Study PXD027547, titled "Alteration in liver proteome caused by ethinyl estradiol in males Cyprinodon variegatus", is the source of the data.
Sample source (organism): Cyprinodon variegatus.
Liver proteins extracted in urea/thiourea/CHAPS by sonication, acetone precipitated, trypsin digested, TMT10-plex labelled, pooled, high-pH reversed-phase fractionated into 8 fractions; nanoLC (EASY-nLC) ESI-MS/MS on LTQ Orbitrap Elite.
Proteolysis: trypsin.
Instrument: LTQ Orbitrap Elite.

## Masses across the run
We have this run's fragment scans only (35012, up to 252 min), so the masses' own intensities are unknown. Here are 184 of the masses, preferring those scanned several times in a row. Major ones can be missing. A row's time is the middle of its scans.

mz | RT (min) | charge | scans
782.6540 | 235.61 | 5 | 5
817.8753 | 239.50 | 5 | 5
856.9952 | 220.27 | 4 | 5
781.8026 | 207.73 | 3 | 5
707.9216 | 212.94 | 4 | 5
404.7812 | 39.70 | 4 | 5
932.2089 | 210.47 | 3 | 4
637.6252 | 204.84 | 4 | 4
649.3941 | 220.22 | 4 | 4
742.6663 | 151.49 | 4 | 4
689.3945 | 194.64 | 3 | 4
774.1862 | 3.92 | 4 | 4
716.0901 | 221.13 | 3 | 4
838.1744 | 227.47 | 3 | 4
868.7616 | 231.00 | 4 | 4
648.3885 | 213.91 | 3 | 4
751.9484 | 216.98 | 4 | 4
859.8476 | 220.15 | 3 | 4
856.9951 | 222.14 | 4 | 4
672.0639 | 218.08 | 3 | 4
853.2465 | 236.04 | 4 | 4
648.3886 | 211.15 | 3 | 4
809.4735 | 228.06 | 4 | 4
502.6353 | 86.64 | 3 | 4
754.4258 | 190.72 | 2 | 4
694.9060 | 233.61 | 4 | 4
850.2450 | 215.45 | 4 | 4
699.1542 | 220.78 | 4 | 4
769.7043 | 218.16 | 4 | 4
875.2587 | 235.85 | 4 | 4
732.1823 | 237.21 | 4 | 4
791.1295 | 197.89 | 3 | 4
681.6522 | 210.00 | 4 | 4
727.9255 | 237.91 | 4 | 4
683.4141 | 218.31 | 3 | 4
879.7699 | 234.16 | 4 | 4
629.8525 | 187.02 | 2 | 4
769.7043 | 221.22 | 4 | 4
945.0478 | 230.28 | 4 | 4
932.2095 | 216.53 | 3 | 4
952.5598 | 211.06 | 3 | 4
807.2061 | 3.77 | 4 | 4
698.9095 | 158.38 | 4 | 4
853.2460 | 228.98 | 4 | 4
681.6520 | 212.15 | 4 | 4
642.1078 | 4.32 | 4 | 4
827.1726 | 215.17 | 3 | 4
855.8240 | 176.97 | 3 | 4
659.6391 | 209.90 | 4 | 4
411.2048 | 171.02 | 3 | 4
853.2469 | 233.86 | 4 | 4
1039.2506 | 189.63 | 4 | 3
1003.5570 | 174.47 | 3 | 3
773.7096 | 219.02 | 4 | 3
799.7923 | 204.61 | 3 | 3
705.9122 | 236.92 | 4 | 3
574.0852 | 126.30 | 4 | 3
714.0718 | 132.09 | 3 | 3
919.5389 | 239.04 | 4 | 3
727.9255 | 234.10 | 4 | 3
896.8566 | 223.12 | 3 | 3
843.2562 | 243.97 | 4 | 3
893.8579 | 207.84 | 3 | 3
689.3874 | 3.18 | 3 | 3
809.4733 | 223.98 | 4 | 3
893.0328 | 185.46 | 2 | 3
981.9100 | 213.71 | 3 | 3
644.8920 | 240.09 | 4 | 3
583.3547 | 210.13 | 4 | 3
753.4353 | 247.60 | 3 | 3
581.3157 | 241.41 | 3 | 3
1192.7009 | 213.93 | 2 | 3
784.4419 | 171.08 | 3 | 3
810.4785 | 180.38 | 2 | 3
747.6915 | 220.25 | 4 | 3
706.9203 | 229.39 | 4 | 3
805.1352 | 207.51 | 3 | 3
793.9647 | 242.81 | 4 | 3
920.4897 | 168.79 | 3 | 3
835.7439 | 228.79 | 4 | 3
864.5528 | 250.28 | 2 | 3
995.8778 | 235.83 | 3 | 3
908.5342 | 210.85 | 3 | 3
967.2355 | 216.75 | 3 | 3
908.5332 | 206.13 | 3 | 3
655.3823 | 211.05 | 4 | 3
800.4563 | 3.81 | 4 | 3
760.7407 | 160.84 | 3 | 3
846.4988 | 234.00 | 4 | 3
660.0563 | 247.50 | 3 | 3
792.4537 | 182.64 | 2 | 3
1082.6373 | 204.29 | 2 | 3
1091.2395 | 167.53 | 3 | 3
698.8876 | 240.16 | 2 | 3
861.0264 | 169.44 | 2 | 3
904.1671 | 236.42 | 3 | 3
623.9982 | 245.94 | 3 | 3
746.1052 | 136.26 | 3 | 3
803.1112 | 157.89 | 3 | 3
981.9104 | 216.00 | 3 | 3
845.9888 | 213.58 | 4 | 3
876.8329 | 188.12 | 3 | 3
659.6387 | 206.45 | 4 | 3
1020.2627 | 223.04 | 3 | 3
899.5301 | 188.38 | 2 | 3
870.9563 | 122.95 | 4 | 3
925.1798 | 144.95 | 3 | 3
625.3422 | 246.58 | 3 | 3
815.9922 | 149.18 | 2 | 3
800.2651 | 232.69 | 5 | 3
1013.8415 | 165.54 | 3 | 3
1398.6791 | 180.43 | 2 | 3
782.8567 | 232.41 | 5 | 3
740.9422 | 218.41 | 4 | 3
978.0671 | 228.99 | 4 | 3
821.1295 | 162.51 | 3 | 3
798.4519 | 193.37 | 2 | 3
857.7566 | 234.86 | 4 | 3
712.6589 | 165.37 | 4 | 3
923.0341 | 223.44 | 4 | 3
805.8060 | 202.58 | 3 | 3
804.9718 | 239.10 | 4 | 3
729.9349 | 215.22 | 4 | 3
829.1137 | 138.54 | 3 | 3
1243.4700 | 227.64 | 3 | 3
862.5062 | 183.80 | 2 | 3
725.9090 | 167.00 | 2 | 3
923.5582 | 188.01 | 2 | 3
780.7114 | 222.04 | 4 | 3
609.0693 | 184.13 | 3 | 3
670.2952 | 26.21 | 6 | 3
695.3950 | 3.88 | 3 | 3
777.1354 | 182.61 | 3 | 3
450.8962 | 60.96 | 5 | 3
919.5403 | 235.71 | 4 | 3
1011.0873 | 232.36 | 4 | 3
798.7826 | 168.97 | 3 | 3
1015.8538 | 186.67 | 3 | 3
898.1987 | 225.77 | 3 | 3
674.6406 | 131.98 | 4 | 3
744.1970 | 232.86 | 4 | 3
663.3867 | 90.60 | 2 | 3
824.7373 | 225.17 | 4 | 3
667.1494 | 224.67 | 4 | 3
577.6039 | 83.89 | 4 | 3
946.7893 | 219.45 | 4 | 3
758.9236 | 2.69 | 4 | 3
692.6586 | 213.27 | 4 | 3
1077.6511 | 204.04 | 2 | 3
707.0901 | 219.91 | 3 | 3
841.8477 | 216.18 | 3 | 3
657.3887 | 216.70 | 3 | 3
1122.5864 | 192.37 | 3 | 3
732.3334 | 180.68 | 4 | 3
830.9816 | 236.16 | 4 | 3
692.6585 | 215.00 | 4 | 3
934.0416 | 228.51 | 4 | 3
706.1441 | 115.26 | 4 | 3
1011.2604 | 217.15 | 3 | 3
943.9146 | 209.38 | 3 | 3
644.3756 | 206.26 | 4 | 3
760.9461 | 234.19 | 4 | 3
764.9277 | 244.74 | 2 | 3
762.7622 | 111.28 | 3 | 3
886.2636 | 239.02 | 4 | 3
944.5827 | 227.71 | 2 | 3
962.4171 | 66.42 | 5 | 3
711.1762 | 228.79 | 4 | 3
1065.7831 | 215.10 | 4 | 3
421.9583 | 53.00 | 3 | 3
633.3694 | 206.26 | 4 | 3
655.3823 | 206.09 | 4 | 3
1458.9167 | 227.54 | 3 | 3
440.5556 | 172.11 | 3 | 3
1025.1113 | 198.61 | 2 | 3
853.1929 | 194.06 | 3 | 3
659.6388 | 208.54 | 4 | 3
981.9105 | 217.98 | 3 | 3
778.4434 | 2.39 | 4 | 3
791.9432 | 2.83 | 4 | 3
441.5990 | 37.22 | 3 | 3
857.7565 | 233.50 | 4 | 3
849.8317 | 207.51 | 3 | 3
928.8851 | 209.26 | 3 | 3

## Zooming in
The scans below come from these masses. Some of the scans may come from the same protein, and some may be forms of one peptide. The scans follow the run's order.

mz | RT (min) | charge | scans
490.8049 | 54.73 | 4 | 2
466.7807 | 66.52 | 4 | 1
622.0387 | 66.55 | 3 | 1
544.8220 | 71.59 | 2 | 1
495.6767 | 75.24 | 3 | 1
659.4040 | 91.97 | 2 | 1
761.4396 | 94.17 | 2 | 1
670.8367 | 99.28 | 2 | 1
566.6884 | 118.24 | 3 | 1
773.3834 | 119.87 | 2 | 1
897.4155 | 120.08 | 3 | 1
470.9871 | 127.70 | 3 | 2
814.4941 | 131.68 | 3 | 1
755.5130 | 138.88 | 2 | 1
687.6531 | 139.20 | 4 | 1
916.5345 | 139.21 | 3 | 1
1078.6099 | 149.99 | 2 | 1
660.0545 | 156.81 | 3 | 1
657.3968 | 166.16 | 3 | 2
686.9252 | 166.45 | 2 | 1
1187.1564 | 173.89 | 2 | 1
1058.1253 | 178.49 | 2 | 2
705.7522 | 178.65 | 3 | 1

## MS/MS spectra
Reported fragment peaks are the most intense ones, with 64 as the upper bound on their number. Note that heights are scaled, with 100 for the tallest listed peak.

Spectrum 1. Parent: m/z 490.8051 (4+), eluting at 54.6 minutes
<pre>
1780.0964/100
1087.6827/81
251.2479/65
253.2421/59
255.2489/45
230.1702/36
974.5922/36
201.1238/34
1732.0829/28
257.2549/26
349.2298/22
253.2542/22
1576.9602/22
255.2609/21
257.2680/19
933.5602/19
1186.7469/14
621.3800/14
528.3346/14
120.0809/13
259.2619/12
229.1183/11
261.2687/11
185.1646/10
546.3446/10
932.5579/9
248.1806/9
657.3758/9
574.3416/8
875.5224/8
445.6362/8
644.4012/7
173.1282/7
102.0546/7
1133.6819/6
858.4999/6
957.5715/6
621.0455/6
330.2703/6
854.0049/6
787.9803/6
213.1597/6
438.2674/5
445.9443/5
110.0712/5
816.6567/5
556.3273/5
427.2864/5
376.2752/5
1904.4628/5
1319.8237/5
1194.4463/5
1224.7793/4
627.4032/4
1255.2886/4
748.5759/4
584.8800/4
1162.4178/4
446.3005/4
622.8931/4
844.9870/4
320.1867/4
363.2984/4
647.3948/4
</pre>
First choice: VESK(tmt)TVIVTK(tmt)NQR
ID confidence: 99%
Alternative assignments: none
Marked peaks: 102.05 -> Imm-E, 201.12 -> a2, 229.12 -> b2, 230.17 -> cleaved tag, 438.27 -> y5++, 528.33 -> int SK(tmt)T-H2O, 546.34 -> int SK(tmt)T, 556.33 -> int ESK(tmt)-H2O, 574.34 -> int ESK(tmt), 584.88 -> y8-H2O++, 621.05 -> y12+++, 644.40 -> y9++, 858.50 -> y5-NH3, 875.52 -> y5, 957.57 -> y6-NH3, 974.59 -> y6, 1087.68 -> y7, 1732.08 -> y11

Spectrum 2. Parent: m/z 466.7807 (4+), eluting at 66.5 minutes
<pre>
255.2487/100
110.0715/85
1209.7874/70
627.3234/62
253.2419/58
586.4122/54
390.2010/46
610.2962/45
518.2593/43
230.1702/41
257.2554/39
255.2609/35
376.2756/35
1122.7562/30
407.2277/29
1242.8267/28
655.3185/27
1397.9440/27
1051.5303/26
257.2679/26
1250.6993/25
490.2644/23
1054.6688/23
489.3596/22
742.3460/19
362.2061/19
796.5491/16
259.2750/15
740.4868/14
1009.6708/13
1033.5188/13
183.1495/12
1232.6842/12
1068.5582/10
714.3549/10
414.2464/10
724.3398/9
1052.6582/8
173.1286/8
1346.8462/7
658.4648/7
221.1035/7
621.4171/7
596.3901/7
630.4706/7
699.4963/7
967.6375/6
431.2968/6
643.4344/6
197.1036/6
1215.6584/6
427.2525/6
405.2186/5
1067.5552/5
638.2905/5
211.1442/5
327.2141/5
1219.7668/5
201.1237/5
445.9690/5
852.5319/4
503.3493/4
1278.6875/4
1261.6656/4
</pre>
First choice: (tmt)-C(cam)QHSLGRPLPLK(tmt)
ID confidence: 99%
Alternative assignments: none
Marked peaks: 110.07 -> Imm-H, 173.13 -> int SL-CO, 183.15 -> int PL-CO, 201.12 -> int SL, 211.14 -> int PL, 230.17 -> cleaved tag, 327.21 -> int LGR, 362.21 -> a1, 376.28 -> y1, 390.20 -> b1, 414.25 -> int SLGR, 489.36 -> y2, 490.26 -> a2, 518.26 -> b2, 586.41 -> y3, 596.39 -> y9-H2O++, 627.32 -> a3, 638.29 -> b3-NH3, 655.32 -> b3, 699.50 -> y4, 714.35 -> a4, 724.34 -> b4-H2O, 742.35 -> b4, 796.55 -> y5, 1009.67 -> y7, 1051.53 -> b7-NH3, 1068.56 -> b7, 1122.76 -> y8, 1209.79 -> y9, 1250.70 -> a9, 1261.67 -> b9-NH3, 1278.69 -> b9, 1346.85 -> y10

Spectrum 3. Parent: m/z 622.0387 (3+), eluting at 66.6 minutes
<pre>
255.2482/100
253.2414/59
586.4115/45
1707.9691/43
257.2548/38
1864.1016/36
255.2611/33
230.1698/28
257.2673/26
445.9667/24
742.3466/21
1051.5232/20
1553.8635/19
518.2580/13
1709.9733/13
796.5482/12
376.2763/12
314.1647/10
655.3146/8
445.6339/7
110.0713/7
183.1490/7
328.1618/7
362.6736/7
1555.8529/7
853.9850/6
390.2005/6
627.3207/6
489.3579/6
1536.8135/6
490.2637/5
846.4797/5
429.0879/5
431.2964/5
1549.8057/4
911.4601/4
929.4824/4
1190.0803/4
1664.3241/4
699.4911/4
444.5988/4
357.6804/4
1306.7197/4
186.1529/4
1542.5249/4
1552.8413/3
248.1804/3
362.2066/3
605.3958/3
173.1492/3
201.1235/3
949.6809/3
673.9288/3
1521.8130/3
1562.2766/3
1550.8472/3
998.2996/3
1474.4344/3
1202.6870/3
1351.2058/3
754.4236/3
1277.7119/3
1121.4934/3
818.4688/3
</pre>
The same neutral mass as scan 2, in a different charge state and at about the same time. Recurring here: that scan's b2, b3, b4, y1, y2, y3, y4 and y5.
First choice: (tmt)-C(cam)QHSLGRPLPLK(tmt)
ID confidence: 99%
Alternative assignments: none
Marked peaks: 110.07 -> Imm-H, 230.17 -> cleaved tag, 328.16 -> b3++, 362.21 -> a1, 362.67 -> b4-H2O++, 376.28 -> y1, 390.20 -> b1, 489.36 -> y2, 490.26 -> a2, 518.26 -> b2, 586.41 -> y3, 605.40 -> y9++, 627.32 -> a3, 655.31 -> b3, 673.93 -> y10++, 699.49 -> y4, 742.35 -> b4, 796.55 -> y5, 1051.52 -> b7-NH3, 1864.10 -> p

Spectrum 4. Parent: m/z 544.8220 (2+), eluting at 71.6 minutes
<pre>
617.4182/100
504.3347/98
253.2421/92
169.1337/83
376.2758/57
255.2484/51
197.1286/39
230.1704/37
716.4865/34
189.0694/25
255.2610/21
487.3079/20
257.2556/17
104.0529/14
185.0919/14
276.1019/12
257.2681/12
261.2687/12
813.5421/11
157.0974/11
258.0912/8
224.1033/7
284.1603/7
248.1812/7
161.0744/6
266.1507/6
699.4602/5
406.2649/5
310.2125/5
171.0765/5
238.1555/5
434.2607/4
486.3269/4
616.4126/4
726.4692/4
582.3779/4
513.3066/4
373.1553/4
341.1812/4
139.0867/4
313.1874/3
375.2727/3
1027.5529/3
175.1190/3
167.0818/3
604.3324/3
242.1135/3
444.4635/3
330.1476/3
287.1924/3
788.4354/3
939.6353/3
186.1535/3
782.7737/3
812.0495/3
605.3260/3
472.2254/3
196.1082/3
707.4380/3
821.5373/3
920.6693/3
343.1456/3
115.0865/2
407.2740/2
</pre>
First choice: MGSPVLQK(tmt)
ID confidence: 99%
Alternative assignments: none
Marked peaks: 104.05 -> Imm-M, 157.10 -> int SP-CO, 161.07 -> a2, 167.08 -> int SP-H2O, 169.13 -> int PV-CO, 185.09 -> int SP, 189.07 -> b2, 197.13 -> int PV, 224.10 -> int GSP-H2O, 230.17 -> cleaved tag, 242.11 -> int GSP, 258.09 -> b3-H2O, 266.15 -> int SPV-H2O, 276.10 -> b3, 284.16 -> int SPV, 310.21 -> int PVL, 341.18 -> int GSPV, 373.16 -> b4, 376.28 -> y1, 407.27 -> y5++, 472.23 -> b5, 486.33 -> y2-H2O, 487.31 -> y2-NH3, 504.33 -> y2, 617.42 -> y3, 699.46 -> y4-NH3, 716.49 -> y4, 813.54 -> y5

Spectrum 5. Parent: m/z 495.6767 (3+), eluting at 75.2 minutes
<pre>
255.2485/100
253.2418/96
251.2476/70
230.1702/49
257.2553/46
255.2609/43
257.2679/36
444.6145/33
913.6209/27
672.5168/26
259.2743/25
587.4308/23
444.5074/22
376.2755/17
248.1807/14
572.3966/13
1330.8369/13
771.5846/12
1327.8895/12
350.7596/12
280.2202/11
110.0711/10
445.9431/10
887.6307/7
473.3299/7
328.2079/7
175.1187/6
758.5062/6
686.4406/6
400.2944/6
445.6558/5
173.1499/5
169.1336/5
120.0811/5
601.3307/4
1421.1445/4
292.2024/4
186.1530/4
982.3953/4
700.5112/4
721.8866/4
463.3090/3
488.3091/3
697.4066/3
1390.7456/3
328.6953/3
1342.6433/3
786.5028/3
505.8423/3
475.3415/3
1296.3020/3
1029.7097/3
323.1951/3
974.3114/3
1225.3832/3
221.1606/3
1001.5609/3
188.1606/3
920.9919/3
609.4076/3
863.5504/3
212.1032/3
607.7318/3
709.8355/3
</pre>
First choice: (tmt)-K(tmt)LVNPVK(tmt)
ID confidence: 99%
Alternative assignments: none
Marked peaks: 230.17 -> cleaved tag, 350.76 -> b2++, 376.28 -> y1, 400.29 -> b3++, 475.34 -> y2, 505.84 -> b5++, 572.40 -> y3, 587.43 -> b1, 672.52 -> a2, 686.44 -> y4, 700.51 -> b2, 771.58 -> a3, 913.62 -> b4

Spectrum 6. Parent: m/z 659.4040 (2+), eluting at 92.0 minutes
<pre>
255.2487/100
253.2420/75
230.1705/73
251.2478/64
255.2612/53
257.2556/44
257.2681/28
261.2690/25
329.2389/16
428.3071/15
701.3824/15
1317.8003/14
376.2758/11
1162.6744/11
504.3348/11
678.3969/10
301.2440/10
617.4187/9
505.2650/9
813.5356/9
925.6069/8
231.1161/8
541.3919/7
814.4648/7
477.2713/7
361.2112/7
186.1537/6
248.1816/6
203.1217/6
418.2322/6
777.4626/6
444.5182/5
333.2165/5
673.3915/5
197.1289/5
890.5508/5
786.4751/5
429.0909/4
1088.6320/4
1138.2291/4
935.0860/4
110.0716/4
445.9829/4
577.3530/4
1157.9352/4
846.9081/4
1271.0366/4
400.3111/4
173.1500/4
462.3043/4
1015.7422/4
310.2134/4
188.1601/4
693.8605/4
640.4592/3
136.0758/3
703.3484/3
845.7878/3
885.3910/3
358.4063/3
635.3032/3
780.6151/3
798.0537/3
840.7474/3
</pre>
Compared with scan 4, the neutral mass is about 229.16 Da heavier. Shared peaks include that scan's y1, y2, y3 and y5. Shifted by that mass: that scan's b2 to 418.23, b3 to 505.27, b5 to 701.38.
First choice: (tmt)-MGSPVLQK(tmt)
ID confidence: 90%
Alternative assignments: none
Marked peaks: 230.17 -> cleaved tag, 333.22 -> a1, 361.21 -> b1, 376.28 -> y1, 418.23 -> b2, 477.27 -> a3, 504.33 -> y2, 505.27 -> b3, 617.42 -> y3, 673.39 -> a5, 701.38 -> b5, 786.48 -> a6, 813.54 -> y5, 814.46 -> b6, 1317.80 -> p

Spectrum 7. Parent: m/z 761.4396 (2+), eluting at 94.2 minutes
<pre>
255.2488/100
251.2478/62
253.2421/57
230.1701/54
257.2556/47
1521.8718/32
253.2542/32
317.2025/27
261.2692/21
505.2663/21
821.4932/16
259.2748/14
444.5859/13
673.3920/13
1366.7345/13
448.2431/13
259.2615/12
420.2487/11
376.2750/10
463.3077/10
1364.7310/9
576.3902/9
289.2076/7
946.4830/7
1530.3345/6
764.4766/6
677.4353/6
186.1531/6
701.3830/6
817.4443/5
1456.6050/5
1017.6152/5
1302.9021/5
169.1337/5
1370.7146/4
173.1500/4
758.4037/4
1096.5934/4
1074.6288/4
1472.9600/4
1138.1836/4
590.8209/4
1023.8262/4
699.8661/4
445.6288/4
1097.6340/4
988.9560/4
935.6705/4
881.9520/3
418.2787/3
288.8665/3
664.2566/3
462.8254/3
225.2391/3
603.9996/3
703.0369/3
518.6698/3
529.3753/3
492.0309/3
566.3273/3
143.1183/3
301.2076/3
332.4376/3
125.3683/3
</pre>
First choice: (tmt)-SMGPVGSTLSK(tmt)
ID confidence: 99%
Alternative assignments: none
Marked peaks: 230.17 -> cleaved tag, 289.21 -> a1, 317.20 -> b1, 376.28 -> y1, 420.25 -> a2, 448.24 -> b2, 463.31 -> y2, 505.27 -> b3, 576.39 -> y3, 673.39 -> a5, 677.44 -> y4, 701.38 -> b5, 758.40 -> b6, 764.48 -> y5, 821.49 -> y6, 946.48 -> b8, 1017.62 -> y8, 1074.63 -> y9, 1521.87 -> p

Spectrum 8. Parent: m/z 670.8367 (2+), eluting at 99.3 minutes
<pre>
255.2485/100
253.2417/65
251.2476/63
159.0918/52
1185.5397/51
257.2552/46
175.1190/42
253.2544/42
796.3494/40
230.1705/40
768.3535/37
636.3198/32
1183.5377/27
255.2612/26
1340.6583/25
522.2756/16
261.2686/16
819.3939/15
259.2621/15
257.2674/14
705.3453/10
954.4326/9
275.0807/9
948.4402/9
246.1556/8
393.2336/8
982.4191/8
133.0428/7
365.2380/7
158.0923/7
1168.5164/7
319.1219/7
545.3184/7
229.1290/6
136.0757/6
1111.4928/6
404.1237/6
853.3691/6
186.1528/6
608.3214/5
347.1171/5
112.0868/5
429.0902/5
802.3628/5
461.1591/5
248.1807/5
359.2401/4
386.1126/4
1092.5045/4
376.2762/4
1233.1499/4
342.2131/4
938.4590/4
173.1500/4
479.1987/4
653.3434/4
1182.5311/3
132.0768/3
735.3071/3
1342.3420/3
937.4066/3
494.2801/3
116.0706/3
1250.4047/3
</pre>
First choice: (tmt)-YENC(cam)WLAR
ID confidence: 99%
Alternative assignments: none
Marked peaks: 112.09 -> Imm-R-NH3, 133.04 -> Imm-C(cam), 136.08 -> Imm-Y, 158.09 -> y1-NH3, 159.09 -> Imm-W, 175.12 -> y1, 229.13 -> y2-NH3, 230.17 -> cleaved tag, 246.16 -> y2, 342.21 -> y3-NH3, 359.24 -> y3, 365.24 -> a1, 386.11 -> int ENC(cam)-H2O, 393.23 -> b1, 404.12 -> int ENC(cam), 461.16 -> int NC(cam)W, 494.28 -> a2, 522.28 -> b2, 545.32 -> y4, 608.32 -> a3, 636.32 -> b3, 705.35 -> y5, 768.35 -> a4, 796.35 -> b4, 802.36 -> y6-NH3, 819.39 -> y6, 948.44 -> y7, 954.43 -> a5, 982.42 -> b5, 1340.66 -> p

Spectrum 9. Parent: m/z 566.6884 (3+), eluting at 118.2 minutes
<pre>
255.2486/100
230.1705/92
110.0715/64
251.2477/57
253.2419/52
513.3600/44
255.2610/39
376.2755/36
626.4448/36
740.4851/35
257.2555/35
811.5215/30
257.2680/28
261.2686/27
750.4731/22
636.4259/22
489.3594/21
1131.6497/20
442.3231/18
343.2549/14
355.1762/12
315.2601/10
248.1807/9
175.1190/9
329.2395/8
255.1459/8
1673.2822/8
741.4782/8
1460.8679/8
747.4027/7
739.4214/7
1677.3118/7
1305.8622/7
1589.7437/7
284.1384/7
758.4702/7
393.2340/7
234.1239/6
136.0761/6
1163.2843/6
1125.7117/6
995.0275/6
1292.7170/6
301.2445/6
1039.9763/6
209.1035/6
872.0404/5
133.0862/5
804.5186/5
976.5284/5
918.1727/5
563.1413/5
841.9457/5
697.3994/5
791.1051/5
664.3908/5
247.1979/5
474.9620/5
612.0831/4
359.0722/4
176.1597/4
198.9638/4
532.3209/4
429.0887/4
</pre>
First choice: (tmt)-IVALNAHNFLK(tmt)
ID confidence: 99%
Alternative assignments: none
Marked peaks: 110.07 -> Imm-H, 230.17 -> cleaved tag, 315.26 -> a1, 343.25 -> b1, 376.28 -> y1, 442.32 -> b2, 489.36 -> y2, 513.36 -> b3, 626.44 -> b4, 636.43 -> y3, 740.49 -> b5, 750.47 -> y4, 811.52 -> b6

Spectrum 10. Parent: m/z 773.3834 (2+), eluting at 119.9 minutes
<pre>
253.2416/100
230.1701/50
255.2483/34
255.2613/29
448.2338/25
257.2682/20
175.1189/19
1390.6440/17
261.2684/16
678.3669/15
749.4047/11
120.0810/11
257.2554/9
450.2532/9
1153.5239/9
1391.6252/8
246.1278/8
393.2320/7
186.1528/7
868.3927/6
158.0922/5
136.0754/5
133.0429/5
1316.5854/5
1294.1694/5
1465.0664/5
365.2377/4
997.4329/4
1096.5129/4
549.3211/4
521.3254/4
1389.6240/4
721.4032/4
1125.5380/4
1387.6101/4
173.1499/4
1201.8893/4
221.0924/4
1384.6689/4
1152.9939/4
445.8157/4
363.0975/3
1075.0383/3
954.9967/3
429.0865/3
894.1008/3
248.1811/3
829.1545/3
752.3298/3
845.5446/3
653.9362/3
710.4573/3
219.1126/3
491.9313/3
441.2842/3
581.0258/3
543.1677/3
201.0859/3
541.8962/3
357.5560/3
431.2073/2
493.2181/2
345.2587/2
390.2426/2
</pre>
First choice: (tmt)-YGVEAFSDC(cam)LR
ID confidence: 99%
Alternative assignments: none
Marked peaks: 120.08 -> Imm-F, 133.04 -> Imm-C(cam), 136.08 -> Imm-Y, 158.09 -> y1-NH3, 175.12 -> y1, 230.17 -> cleaved tag, 363.10 -> int SDC(cam), 365.24 -> a1, 393.23 -> b1, 431.21 -> y3-NH3, 448.23 -> y3, 450.25 -> b2, 521.33 -> a3, 549.32 -> b3, 678.37 -> b4, 721.40 -> a5, 749.40 -> b5, 868.39 -> y7, 997.43 -> y8, 1096.51 -> y9, 1153.52 -> y10

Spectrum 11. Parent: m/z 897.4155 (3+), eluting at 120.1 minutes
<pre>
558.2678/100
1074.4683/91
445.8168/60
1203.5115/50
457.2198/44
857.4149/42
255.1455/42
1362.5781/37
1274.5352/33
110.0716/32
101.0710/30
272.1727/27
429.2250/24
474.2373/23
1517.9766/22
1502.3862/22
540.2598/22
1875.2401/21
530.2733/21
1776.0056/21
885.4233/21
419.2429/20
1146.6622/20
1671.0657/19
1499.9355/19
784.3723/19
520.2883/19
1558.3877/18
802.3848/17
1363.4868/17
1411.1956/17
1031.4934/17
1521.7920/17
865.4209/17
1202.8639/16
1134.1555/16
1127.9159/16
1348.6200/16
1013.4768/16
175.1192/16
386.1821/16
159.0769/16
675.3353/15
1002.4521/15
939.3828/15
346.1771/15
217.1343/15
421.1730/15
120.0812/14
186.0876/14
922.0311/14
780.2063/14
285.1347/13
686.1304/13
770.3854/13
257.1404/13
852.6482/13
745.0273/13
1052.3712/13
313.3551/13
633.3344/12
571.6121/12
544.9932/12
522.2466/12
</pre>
First choice: ATFHTPFTQLGQSAEGC(cam)SSYTFPR
ID confidence: 99%
Alternative assignments: none
Marked peaks: 101.07 -> Imm-Q, 110.07 -> Imm-H, 120.08 -> Imm-F, 159.08 -> int SA, 175.12 -> y1, 186.09 -> int GQ, 255.15 -> y2-NH3, 257.14 -> int FH-CO, 272.17 -> y2, 285.13 -> int FH, 346.18 -> int TPF, 386.18 -> int TFH, 419.24 -> y3, 429.23 -> a4, 457.22 -> b4, 474.24 -> int PFTQ, 520.29 -> y4, 530.27 -> a5, 540.26 -> b5-H2O, 558.27 -> b5, 770.39 -> y6, 784.37 -> b7-H2O, 802.38 -> b7, 857.41 -> y7, 885.42 -> b8-H2O, 1013.48 -> b9-H2O, 1031.49 -> b9, 1074.47 -> y9, 1203.51 -> y10

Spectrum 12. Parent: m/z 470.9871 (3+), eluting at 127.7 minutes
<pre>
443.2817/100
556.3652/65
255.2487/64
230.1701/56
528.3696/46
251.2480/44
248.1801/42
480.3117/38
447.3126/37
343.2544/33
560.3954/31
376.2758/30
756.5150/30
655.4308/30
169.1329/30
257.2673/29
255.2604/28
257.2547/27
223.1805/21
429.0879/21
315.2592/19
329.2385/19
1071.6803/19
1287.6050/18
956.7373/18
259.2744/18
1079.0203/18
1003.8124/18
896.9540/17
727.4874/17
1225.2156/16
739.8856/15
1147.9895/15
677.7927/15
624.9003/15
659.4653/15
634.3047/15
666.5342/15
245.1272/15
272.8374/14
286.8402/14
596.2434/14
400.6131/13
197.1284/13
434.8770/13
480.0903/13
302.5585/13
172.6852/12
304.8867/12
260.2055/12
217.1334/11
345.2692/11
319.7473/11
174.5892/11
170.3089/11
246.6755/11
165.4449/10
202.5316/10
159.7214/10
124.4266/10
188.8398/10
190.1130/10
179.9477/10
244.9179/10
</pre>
First choice: (tmt)-VNIVPVIAK(tmt)
ID confidence: 99%
Alternative assignments: none
Marked peaks: 230.17 -> cleaved tag, 329.24 -> b1, 376.28 -> y1, 443.28 -> b2, 447.31 -> y2, 528.37 -> a3, 556.37 -> b3, 560.40 -> y3, 655.43 -> b4, 659.47 -> y4, 756.52 -> y5

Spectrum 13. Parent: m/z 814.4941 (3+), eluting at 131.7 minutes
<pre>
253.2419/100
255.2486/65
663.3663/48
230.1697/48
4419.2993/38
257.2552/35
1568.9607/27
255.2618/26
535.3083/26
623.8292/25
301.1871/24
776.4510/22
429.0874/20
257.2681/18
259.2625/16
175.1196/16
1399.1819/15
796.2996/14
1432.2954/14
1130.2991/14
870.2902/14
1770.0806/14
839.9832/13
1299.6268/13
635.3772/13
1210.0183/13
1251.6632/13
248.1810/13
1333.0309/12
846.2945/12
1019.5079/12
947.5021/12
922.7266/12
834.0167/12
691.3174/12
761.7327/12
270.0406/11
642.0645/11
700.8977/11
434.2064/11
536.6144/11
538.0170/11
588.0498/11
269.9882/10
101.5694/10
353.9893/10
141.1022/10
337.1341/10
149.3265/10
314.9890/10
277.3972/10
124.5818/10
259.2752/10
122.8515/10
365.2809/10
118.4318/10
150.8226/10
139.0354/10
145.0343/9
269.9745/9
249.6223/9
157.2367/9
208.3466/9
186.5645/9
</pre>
First choice: (tmt)-AYAQLPPNSLALSK(tmt)QLIR
ID confidence: 75%
Alternative assignments: none
Marked peaks: 175.12 -> y1, 230.17 -> cleaved tag, 535.31 -> b3, 663.37 -> b4, 776.45 -> b5, 1568.96 -> y12

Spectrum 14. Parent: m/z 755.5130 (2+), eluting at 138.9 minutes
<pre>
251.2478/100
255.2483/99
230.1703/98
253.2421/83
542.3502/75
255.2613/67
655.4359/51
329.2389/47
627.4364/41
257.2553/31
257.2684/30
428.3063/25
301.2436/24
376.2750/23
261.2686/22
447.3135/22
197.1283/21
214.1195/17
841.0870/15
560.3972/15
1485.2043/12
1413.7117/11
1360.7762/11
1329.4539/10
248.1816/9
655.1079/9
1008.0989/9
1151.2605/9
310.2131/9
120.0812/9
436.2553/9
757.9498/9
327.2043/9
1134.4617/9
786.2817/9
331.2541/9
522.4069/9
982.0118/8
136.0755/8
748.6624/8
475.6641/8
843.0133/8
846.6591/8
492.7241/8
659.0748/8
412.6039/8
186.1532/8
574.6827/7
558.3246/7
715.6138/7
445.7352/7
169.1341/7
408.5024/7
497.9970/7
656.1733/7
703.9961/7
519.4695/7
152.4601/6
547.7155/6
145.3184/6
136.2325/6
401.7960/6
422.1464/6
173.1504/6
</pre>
Against scan 12, this peptide measures about 99.07 Da heavier. The peaks in common include that scan's b1, y1, y2 and y3. Shifted by that mass: scan 12's b2 to 542.35 (b3 here), b3 to 655.44 (b4 here).
First choice: (tmt)-VVNIVPVIAK(tmt)
ID confidence: 99%
Alternative assignments: none
Marked peaks: 230.17 -> cleaved tag, 301.24 -> a1, 310.21 -> int IVP, 327.20 -> int VNI, 329.24 -> b1, 376.28 -> y1, 428.31 -> b2, 447.31 -> y2, 542.35 -> b3, 560.40 -> y3, 627.44 -> a4, 655.44 -> b4

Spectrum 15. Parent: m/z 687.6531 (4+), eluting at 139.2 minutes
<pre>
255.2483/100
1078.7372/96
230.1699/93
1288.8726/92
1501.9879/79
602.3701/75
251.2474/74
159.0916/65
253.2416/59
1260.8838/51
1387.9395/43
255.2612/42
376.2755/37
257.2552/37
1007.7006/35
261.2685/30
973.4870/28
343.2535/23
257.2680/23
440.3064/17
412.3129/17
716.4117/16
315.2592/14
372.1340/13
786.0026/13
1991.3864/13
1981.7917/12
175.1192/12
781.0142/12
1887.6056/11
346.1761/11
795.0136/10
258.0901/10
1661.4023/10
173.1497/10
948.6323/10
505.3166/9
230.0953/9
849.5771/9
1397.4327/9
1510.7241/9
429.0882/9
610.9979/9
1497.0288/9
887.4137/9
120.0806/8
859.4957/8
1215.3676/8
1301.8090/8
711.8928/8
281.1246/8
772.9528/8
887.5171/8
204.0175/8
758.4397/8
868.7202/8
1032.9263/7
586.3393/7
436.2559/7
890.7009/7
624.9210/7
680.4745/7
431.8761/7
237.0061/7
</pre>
First choice: (tmt)-PLPLK(tmt)APLVNSWPC(cam)NPEK(tmt)
ID confidence: 95%
Alternative assignments: none
Marked peaks: 159.09 -> Imm-W, 230.10 -> int PC(cam)-CO, 230.17 -> cleaved tag, 258.09 -> int PC(cam), 372.13 -> int PC(cam)N, 376.28 -> y1, 412.31 -> a2, 440.31 -> b2, 505.32 -> y2, 602.37 -> y3, 716.41 -> y4, 786.00 -> b11-H2O++, 795.01 -> b11++, 849.58 -> int PLK(tmt)APL, 973.49 -> y6, 1007.70 -> b5, 1078.74 -> b6, 1260.88 -> a8, 1288.87 -> b8, 1387.94 -> b9, 1501.99 -> b10

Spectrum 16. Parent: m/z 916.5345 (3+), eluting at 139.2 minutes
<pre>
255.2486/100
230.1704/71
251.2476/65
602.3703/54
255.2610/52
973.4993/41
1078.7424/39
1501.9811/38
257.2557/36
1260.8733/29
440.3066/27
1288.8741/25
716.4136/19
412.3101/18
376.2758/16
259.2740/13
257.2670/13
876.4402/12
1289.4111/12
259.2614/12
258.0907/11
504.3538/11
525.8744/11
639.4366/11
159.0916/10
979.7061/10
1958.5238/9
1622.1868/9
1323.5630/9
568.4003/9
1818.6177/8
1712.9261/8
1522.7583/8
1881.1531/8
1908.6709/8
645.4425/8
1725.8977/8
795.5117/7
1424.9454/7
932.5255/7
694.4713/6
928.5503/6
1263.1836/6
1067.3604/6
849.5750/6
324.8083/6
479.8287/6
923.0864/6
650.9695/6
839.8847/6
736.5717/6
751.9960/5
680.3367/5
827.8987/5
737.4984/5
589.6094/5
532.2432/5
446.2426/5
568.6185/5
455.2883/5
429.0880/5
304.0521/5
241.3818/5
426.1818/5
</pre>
Same neutral mass as scan 15, at another charge and at about the same time. Shared peaks include that scan's b2, b6, b8, b10, y1, y3, y4 and y6.
First choice: (tmt)-PLPLK(tmt)APLVNSWPC(cam)NPEK(tmt)
ID confidence: 99%
Alternative assignments: none
Marked peaks: 159.09 -> Imm-W, 230.17 -> cleaved tag, 376.28 -> y1, 412.31 -> a2, 440.31 -> b2, 504.35 -> b5++, 568.40 -> int PLK(tmt), 602.37 -> y3, 639.44 -> int PLK(tmt)A, 694.47 -> b9++, 716.41 -> y4, 849.58 -> int PLK(tmt)APL, 876.44 -> y5, 973.50 -> y6, 1078.74 -> b6, 1260.87 -> a8, 1288.87 -> b8, 1501.98 -> b10

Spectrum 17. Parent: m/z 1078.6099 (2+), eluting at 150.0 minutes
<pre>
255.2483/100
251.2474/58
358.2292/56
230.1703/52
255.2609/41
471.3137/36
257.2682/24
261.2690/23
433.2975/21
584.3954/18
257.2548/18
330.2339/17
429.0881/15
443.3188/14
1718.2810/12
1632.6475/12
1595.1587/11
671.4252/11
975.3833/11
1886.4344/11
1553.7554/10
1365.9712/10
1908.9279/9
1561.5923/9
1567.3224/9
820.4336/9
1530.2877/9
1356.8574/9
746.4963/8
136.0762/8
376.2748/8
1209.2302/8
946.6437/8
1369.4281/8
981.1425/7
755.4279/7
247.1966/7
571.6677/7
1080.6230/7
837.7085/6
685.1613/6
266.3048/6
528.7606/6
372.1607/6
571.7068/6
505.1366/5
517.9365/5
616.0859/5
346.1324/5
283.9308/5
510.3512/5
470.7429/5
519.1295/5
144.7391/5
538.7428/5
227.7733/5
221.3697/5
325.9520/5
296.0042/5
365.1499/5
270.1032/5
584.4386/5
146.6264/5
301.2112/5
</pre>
First choice: (tmt)-QILSFGSGYGGNSLLGK(tmt)
ID confidence: 90%
Alternative assignments: none
Marked peaks: 136.08 -> Imm-Y, 230.17 -> cleaved tag, 330.23 -> a1, 358.23 -> b1, 376.27 -> y1, 433.30 -> y2, 443.32 -> a2, 471.31 -> b2, 584.40 -> b3, 671.43 -> b4, 746.50 -> y5

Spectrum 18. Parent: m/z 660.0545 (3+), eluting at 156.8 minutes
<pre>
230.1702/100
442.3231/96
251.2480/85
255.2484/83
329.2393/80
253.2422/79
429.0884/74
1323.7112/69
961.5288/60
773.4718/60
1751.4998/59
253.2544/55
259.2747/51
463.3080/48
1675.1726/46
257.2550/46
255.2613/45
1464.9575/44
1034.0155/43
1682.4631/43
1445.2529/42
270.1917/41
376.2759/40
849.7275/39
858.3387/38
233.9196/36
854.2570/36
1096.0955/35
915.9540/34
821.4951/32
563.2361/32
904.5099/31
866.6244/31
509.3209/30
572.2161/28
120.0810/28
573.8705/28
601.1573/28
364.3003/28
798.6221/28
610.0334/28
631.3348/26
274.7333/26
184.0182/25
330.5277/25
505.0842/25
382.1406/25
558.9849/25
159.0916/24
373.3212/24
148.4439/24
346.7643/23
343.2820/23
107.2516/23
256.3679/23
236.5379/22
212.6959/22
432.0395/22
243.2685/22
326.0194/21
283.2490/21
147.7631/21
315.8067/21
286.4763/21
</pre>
Relative to scan 7, this peptide measures about 456.28 Da heavier. Recurring here: scan 7's y1, y2 and y6. Moved by the same mass: that scan's b1 to 773.47 (b5 here), b2 to 904.51 (b6 here), b3 to 961.53 (b7 here).
First choice: (tmt)-VIPFSMGPVGSTLSK(tmt)
ID confidence: 99%
Alternative assignments: none
Marked peaks: 120.08 -> Imm-F, 230.17 -> cleaved tag, 329.24 -> b1, 376.28 -> y1, 442.32 -> b2, 463.31 -> y2, 773.47 -> b5, 821.50 -> y6, 904.51 -> b6, 961.53 -> b7

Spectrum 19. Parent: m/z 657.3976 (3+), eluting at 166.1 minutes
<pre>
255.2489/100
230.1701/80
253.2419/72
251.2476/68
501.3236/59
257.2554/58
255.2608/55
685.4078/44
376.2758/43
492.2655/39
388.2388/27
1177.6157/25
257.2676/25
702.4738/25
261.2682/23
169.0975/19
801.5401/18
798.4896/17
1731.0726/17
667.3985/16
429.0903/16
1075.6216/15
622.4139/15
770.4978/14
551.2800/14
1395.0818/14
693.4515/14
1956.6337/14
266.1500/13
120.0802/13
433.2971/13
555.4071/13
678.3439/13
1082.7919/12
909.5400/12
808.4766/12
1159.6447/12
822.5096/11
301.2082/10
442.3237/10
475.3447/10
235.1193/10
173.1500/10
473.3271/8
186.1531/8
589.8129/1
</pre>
First choice: (tmt)-ASIPSLPPAVADFVK(tmt)
ID confidence: 98%
Alternative assignments: none
Marked peaks: 120.08 -> Imm-F, 230.17 -> cleaved tag, 266.15 -> int PPA, 301.21 -> b1, 376.28 -> y1, 388.24 -> b2, 473.33 -> a3, 475.34 -> y2, 501.32 -> b3, 551.28 -> int PPAVAD, 622.41 -> y3, 667.40 -> b5-H2O, 685.41 -> b5, 770.50 -> a6, 798.49 -> b6, 808.48 -> y5

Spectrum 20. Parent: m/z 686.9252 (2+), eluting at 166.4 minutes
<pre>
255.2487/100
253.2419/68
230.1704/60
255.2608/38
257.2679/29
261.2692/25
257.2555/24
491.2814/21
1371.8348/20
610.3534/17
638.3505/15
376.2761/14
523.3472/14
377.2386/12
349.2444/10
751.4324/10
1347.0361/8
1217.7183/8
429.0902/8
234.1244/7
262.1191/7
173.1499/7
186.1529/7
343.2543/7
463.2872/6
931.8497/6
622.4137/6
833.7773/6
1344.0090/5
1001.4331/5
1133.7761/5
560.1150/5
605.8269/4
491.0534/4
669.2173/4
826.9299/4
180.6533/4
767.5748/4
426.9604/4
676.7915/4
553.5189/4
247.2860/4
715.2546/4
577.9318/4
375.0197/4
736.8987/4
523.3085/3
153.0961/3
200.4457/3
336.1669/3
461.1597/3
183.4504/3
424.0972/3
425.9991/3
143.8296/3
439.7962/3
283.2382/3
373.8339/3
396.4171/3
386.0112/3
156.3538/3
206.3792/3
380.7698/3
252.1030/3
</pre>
First choice: (tmt)-FNFLVFK(tmt)
ID confidence: 98%
Alternative assignments: none
Marked peaks: 230.17 -> cleaved tag, 349.24 -> a1, 376.28 -> y1, 377.24 -> b1, 463.29 -> a2, 491.28 -> b2, 523.35 -> y2, 610.35 -> a3, 622.41 -> y3, 638.35 -> b3, 751.43 -> b4

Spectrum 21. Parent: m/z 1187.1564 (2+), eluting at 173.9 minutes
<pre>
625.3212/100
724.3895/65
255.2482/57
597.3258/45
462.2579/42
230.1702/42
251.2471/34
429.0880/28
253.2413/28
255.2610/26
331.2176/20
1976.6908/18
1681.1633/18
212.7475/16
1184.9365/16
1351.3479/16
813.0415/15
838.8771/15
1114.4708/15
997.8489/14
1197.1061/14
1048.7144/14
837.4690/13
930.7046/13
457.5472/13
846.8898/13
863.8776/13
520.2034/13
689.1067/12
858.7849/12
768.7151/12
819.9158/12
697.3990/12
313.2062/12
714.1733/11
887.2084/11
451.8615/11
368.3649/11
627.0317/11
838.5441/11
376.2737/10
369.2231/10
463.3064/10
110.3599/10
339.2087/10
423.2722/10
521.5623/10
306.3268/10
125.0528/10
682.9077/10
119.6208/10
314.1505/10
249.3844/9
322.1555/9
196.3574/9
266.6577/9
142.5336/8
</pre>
Relative to scan 18, the neutral mass is about 395.16 Da heavier. The peaks in common include that scan's y1 and y2. Moved by the same mass: scan 18's b1 to 724.39 (b4 here), b2 to 837.47 (b5 here).
First choice: (tmt)-TMYVIPFSMGPVGSTLSK(tmt)
ID confidence: 90%
Alternative assignments: none
Marked peaks: 230.17 -> cleaved tag, 331.22 -> b1, 376.27 -> y1, 462.26 -> b2, 463.31 -> y2, 597.33 -> a3, 625.32 -> b3, 724.39 -> b4, 837.47 -> b5

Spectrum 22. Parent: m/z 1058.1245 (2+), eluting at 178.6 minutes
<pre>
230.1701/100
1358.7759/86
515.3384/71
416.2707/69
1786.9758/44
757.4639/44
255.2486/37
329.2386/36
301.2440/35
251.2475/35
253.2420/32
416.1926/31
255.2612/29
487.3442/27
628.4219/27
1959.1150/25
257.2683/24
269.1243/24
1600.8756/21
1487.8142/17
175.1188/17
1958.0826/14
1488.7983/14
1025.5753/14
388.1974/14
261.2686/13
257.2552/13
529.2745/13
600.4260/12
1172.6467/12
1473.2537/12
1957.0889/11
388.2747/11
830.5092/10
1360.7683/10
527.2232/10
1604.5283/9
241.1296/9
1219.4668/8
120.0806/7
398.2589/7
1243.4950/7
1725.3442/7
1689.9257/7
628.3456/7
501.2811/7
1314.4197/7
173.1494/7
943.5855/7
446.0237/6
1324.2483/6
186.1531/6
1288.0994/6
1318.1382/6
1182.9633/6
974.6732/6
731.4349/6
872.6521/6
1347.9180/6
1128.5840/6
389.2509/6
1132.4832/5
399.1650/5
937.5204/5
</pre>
First choice: (tmt)-VSVIEPGNFIVATGILTR
ID confidence: 99%
Alternative assignments: none
Marked peaks: 120.08 -> Imm-F, 175.12 -> y1, 230.17 -> cleaved tag, 269.12 -> int PGN, 301.24 -> a1, 329.24 -> b1, 388.27 -> a2, 389.25 -> y3, 398.26 -> b2-H2O, 416.19 -> int PGNF, 416.27 -> b2, 487.34 -> a3, 515.34 -> b3, 529.27 -> int PGNFI, 600.43 -> a4, 628.35 -> int PGNFIV, 628.42 -> b4, 731.43 -> y7, 757.46 -> b5, 830.51 -> y8, 943.59 -> y9, 1025.58 -> b8, 1172.65 -> b9, 1358.78 -> y13, 1487.81 -> y14, 1786.98 -> y17

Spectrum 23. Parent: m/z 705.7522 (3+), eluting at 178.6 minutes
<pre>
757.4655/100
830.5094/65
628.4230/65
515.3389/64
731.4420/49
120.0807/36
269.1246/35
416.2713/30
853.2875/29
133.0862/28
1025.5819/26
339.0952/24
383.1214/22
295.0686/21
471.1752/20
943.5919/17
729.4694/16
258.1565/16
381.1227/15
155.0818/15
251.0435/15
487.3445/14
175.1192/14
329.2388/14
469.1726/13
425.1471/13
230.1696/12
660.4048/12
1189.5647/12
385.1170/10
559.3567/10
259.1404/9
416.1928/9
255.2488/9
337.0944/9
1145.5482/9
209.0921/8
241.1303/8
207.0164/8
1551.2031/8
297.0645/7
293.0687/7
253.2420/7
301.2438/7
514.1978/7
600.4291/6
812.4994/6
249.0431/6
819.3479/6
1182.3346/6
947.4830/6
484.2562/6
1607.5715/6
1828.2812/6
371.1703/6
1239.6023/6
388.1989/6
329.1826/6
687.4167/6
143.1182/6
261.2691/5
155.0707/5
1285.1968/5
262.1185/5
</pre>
Same neutral mass as scan 22, at another charge and at about the same time. The peaks in common include that scan's b3, b4, b5, b8, y1, y7, y8 and y9.
First choice: (tmt)-VSVIEPGNFIVATGILTR
ID confidence: 99%
Alternative assignments: none
Marked peaks: 120.08 -> Imm-F, 155.08 -> int PG, 175.12 -> y1, 230.17 -> cleaved tag, 258.16 -> y2-H2O, 259.14 -> y2-NH3, 262.12 -> int NF, 269.12 -> int PGN, 301.24 -> a1, 329.18 -> int VATG, 329.24 -> b1, 416.19 -> int PGNF, 416.27 -> b2, 487.34 -> a3, 515.34 -> b3, 559.36 -> y5, 600.43 -> a4, 628.42 -> b4, 660.40 -> y6, 729.47 -> a5, 731.44 -> y7, 757.47 -> b5, 812.50 -> y8-H2O, 830.51 -> y8, 943.59 -> y9, 1025.58 -> b8

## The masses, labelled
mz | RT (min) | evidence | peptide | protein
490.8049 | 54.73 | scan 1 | VESK(tmt)TVIVTK(tmt)NQR | phosphoenolpyruvate carboxykinase (GTP) (A0A3Q2FEZ2)
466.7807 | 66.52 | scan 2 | (tmt)-C(cam)QHSLGRPLPLK(tmt) | phosphoenolpyruvate carboxykinase (GTP) (A0A3Q2FEZ2)
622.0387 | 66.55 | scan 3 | (tmt)-C(cam)QHSLGRPLPLK(tmt) | phosphoenolpyruvate carboxykinase (GTP) (A0A3Q2FEZ2)
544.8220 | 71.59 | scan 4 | MGSPVLQK(tmt) | phosphoenolpyruvate carboxykinase (GTP) (A0A3Q2FEZ2)
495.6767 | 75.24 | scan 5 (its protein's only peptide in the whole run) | (tmt)-K(tmt)LVNPVK(tmt) | Actin-associated protein FAM107A (A0A3Q2D907) (rests on one peptide)
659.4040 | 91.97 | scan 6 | (tmt)-MGSPVLQK(tmt) | phosphoenolpyruvate carboxykinase (GTP) (A0A3Q2FEZ2)
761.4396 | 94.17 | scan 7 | (tmt)-SMGPVGSTLSK(tmt) | phosphoenolpyruvate carboxykinase (GTP) (A0A3Q2FEZ2)
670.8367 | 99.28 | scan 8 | (tmt)-YENC(cam)WLAR | phosphoenolpyruvate carboxykinase (GTP) (A0A3Q2FEZ2)
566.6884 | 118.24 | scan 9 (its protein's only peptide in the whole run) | (tmt)-IVALNAHNFLK(tmt) | rRNA 2'-O-methyltransferase fibrillarin (A0A3Q2D3R7) (rests on one peptide)
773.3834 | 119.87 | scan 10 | (tmt)-YGVEAFSDC(cam)LR | 3-hydroxybutyrate dehydrogenase, type 1 (A0A3Q2ECZ2)
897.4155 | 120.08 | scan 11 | ATFHTPFTQLGQSAEGC(cam)SSYTFPR | Enoyl-CoA delta isomerase 2 (A0A3Q2DEZ3)
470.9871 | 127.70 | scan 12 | (tmt)-VNIVPVIAK(tmt) | Zgc:63587 (A0A3Q2D9P2)
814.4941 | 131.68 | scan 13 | (tmt)-AYAQLPPNSLALSK(tmt)QLIR (uncertain) | Enoyl-CoA delta isomerase 2 (A0A3Q2DEZ3), if the peptide is right
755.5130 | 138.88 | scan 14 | (tmt)-VVNIVPVIAK(tmt) | a variant or close relative of Zgc:63587 (A0A3Q2D9P2)
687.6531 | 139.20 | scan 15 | (tmt)-PLPLK(tmt)APLVNSWPC(cam)NPEK(tmt) | phosphoenolpyruvate carboxykinase (GTP) (A0A3Q2FEZ2)
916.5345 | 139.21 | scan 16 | (tmt)-PLPLK(tmt)APLVNSWPC(cam)NPEK(tmt) | phosphoenolpyruvate carboxykinase (GTP) (A0A3Q2FEZ2)
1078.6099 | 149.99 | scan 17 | (tmt)-QILSFGSGYGGNSLLGK(tmt) | phosphoenolpyruvate carboxykinase (GTP) (A0A3Q2FEZ2)
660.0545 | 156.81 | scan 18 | (tmt)-VIPFSMGPVGSTLSK(tmt) | phosphoenolpyruvate carboxykinase (GTP) (A0A3Q2FEZ2)
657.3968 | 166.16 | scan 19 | (tmt)-ASIPSLPPAVADFVK(tmt) | phosphoenolpyruvate carboxykinase (GTP) (A0A3Q2FEZ2)
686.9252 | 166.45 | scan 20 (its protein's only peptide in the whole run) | (tmt)-FNFLVFK(tmt) | UDP-glucuronosyltransferase (A0A3Q2CLP3) (rests on one peptide)
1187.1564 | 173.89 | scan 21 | (tmt)-TMYVIPFSMGPVGSTLSK(tmt) | phosphoenolpyruvate carboxykinase (GTP) (A0A3Q2FEZ2)
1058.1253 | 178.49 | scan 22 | (tmt)-VSVIEPGNFIVATGILTR | 3-hydroxybutyrate dehydrogenase, type 1 (A0A3Q2ECZ2)
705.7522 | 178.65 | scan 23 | (tmt)-VSVIEPGNFIVATGILTR | 3-hydroxybutyrate dehydrogenase, type 1 (A0A3Q2ECZ2)

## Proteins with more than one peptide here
- Scans 1, 2, 3, 4, 6, 7, 8, 15, 16, 17, 18, 19 and 21: 10 peptides of phosphoenolpyruvate carboxykinase (GTP) (A0A3Q2FEZ2). These scans cover residues 25-39, 79-86, 95-107, 146-163, 184-191, 201-225 and 236-252 of its 635 residues.
- Scans 10, 22 and 23: 2 peptides of 3-hydroxybutyrate dehydrogenase, type 1 (A0A3Q2ECZ2). These scans cover residues 232-242 and 252-269 of its 361 residues.
- Scans 12 and 14: 2 peptides of Zgc:63587 (A0A3Q2D9P2) or of its close relatives.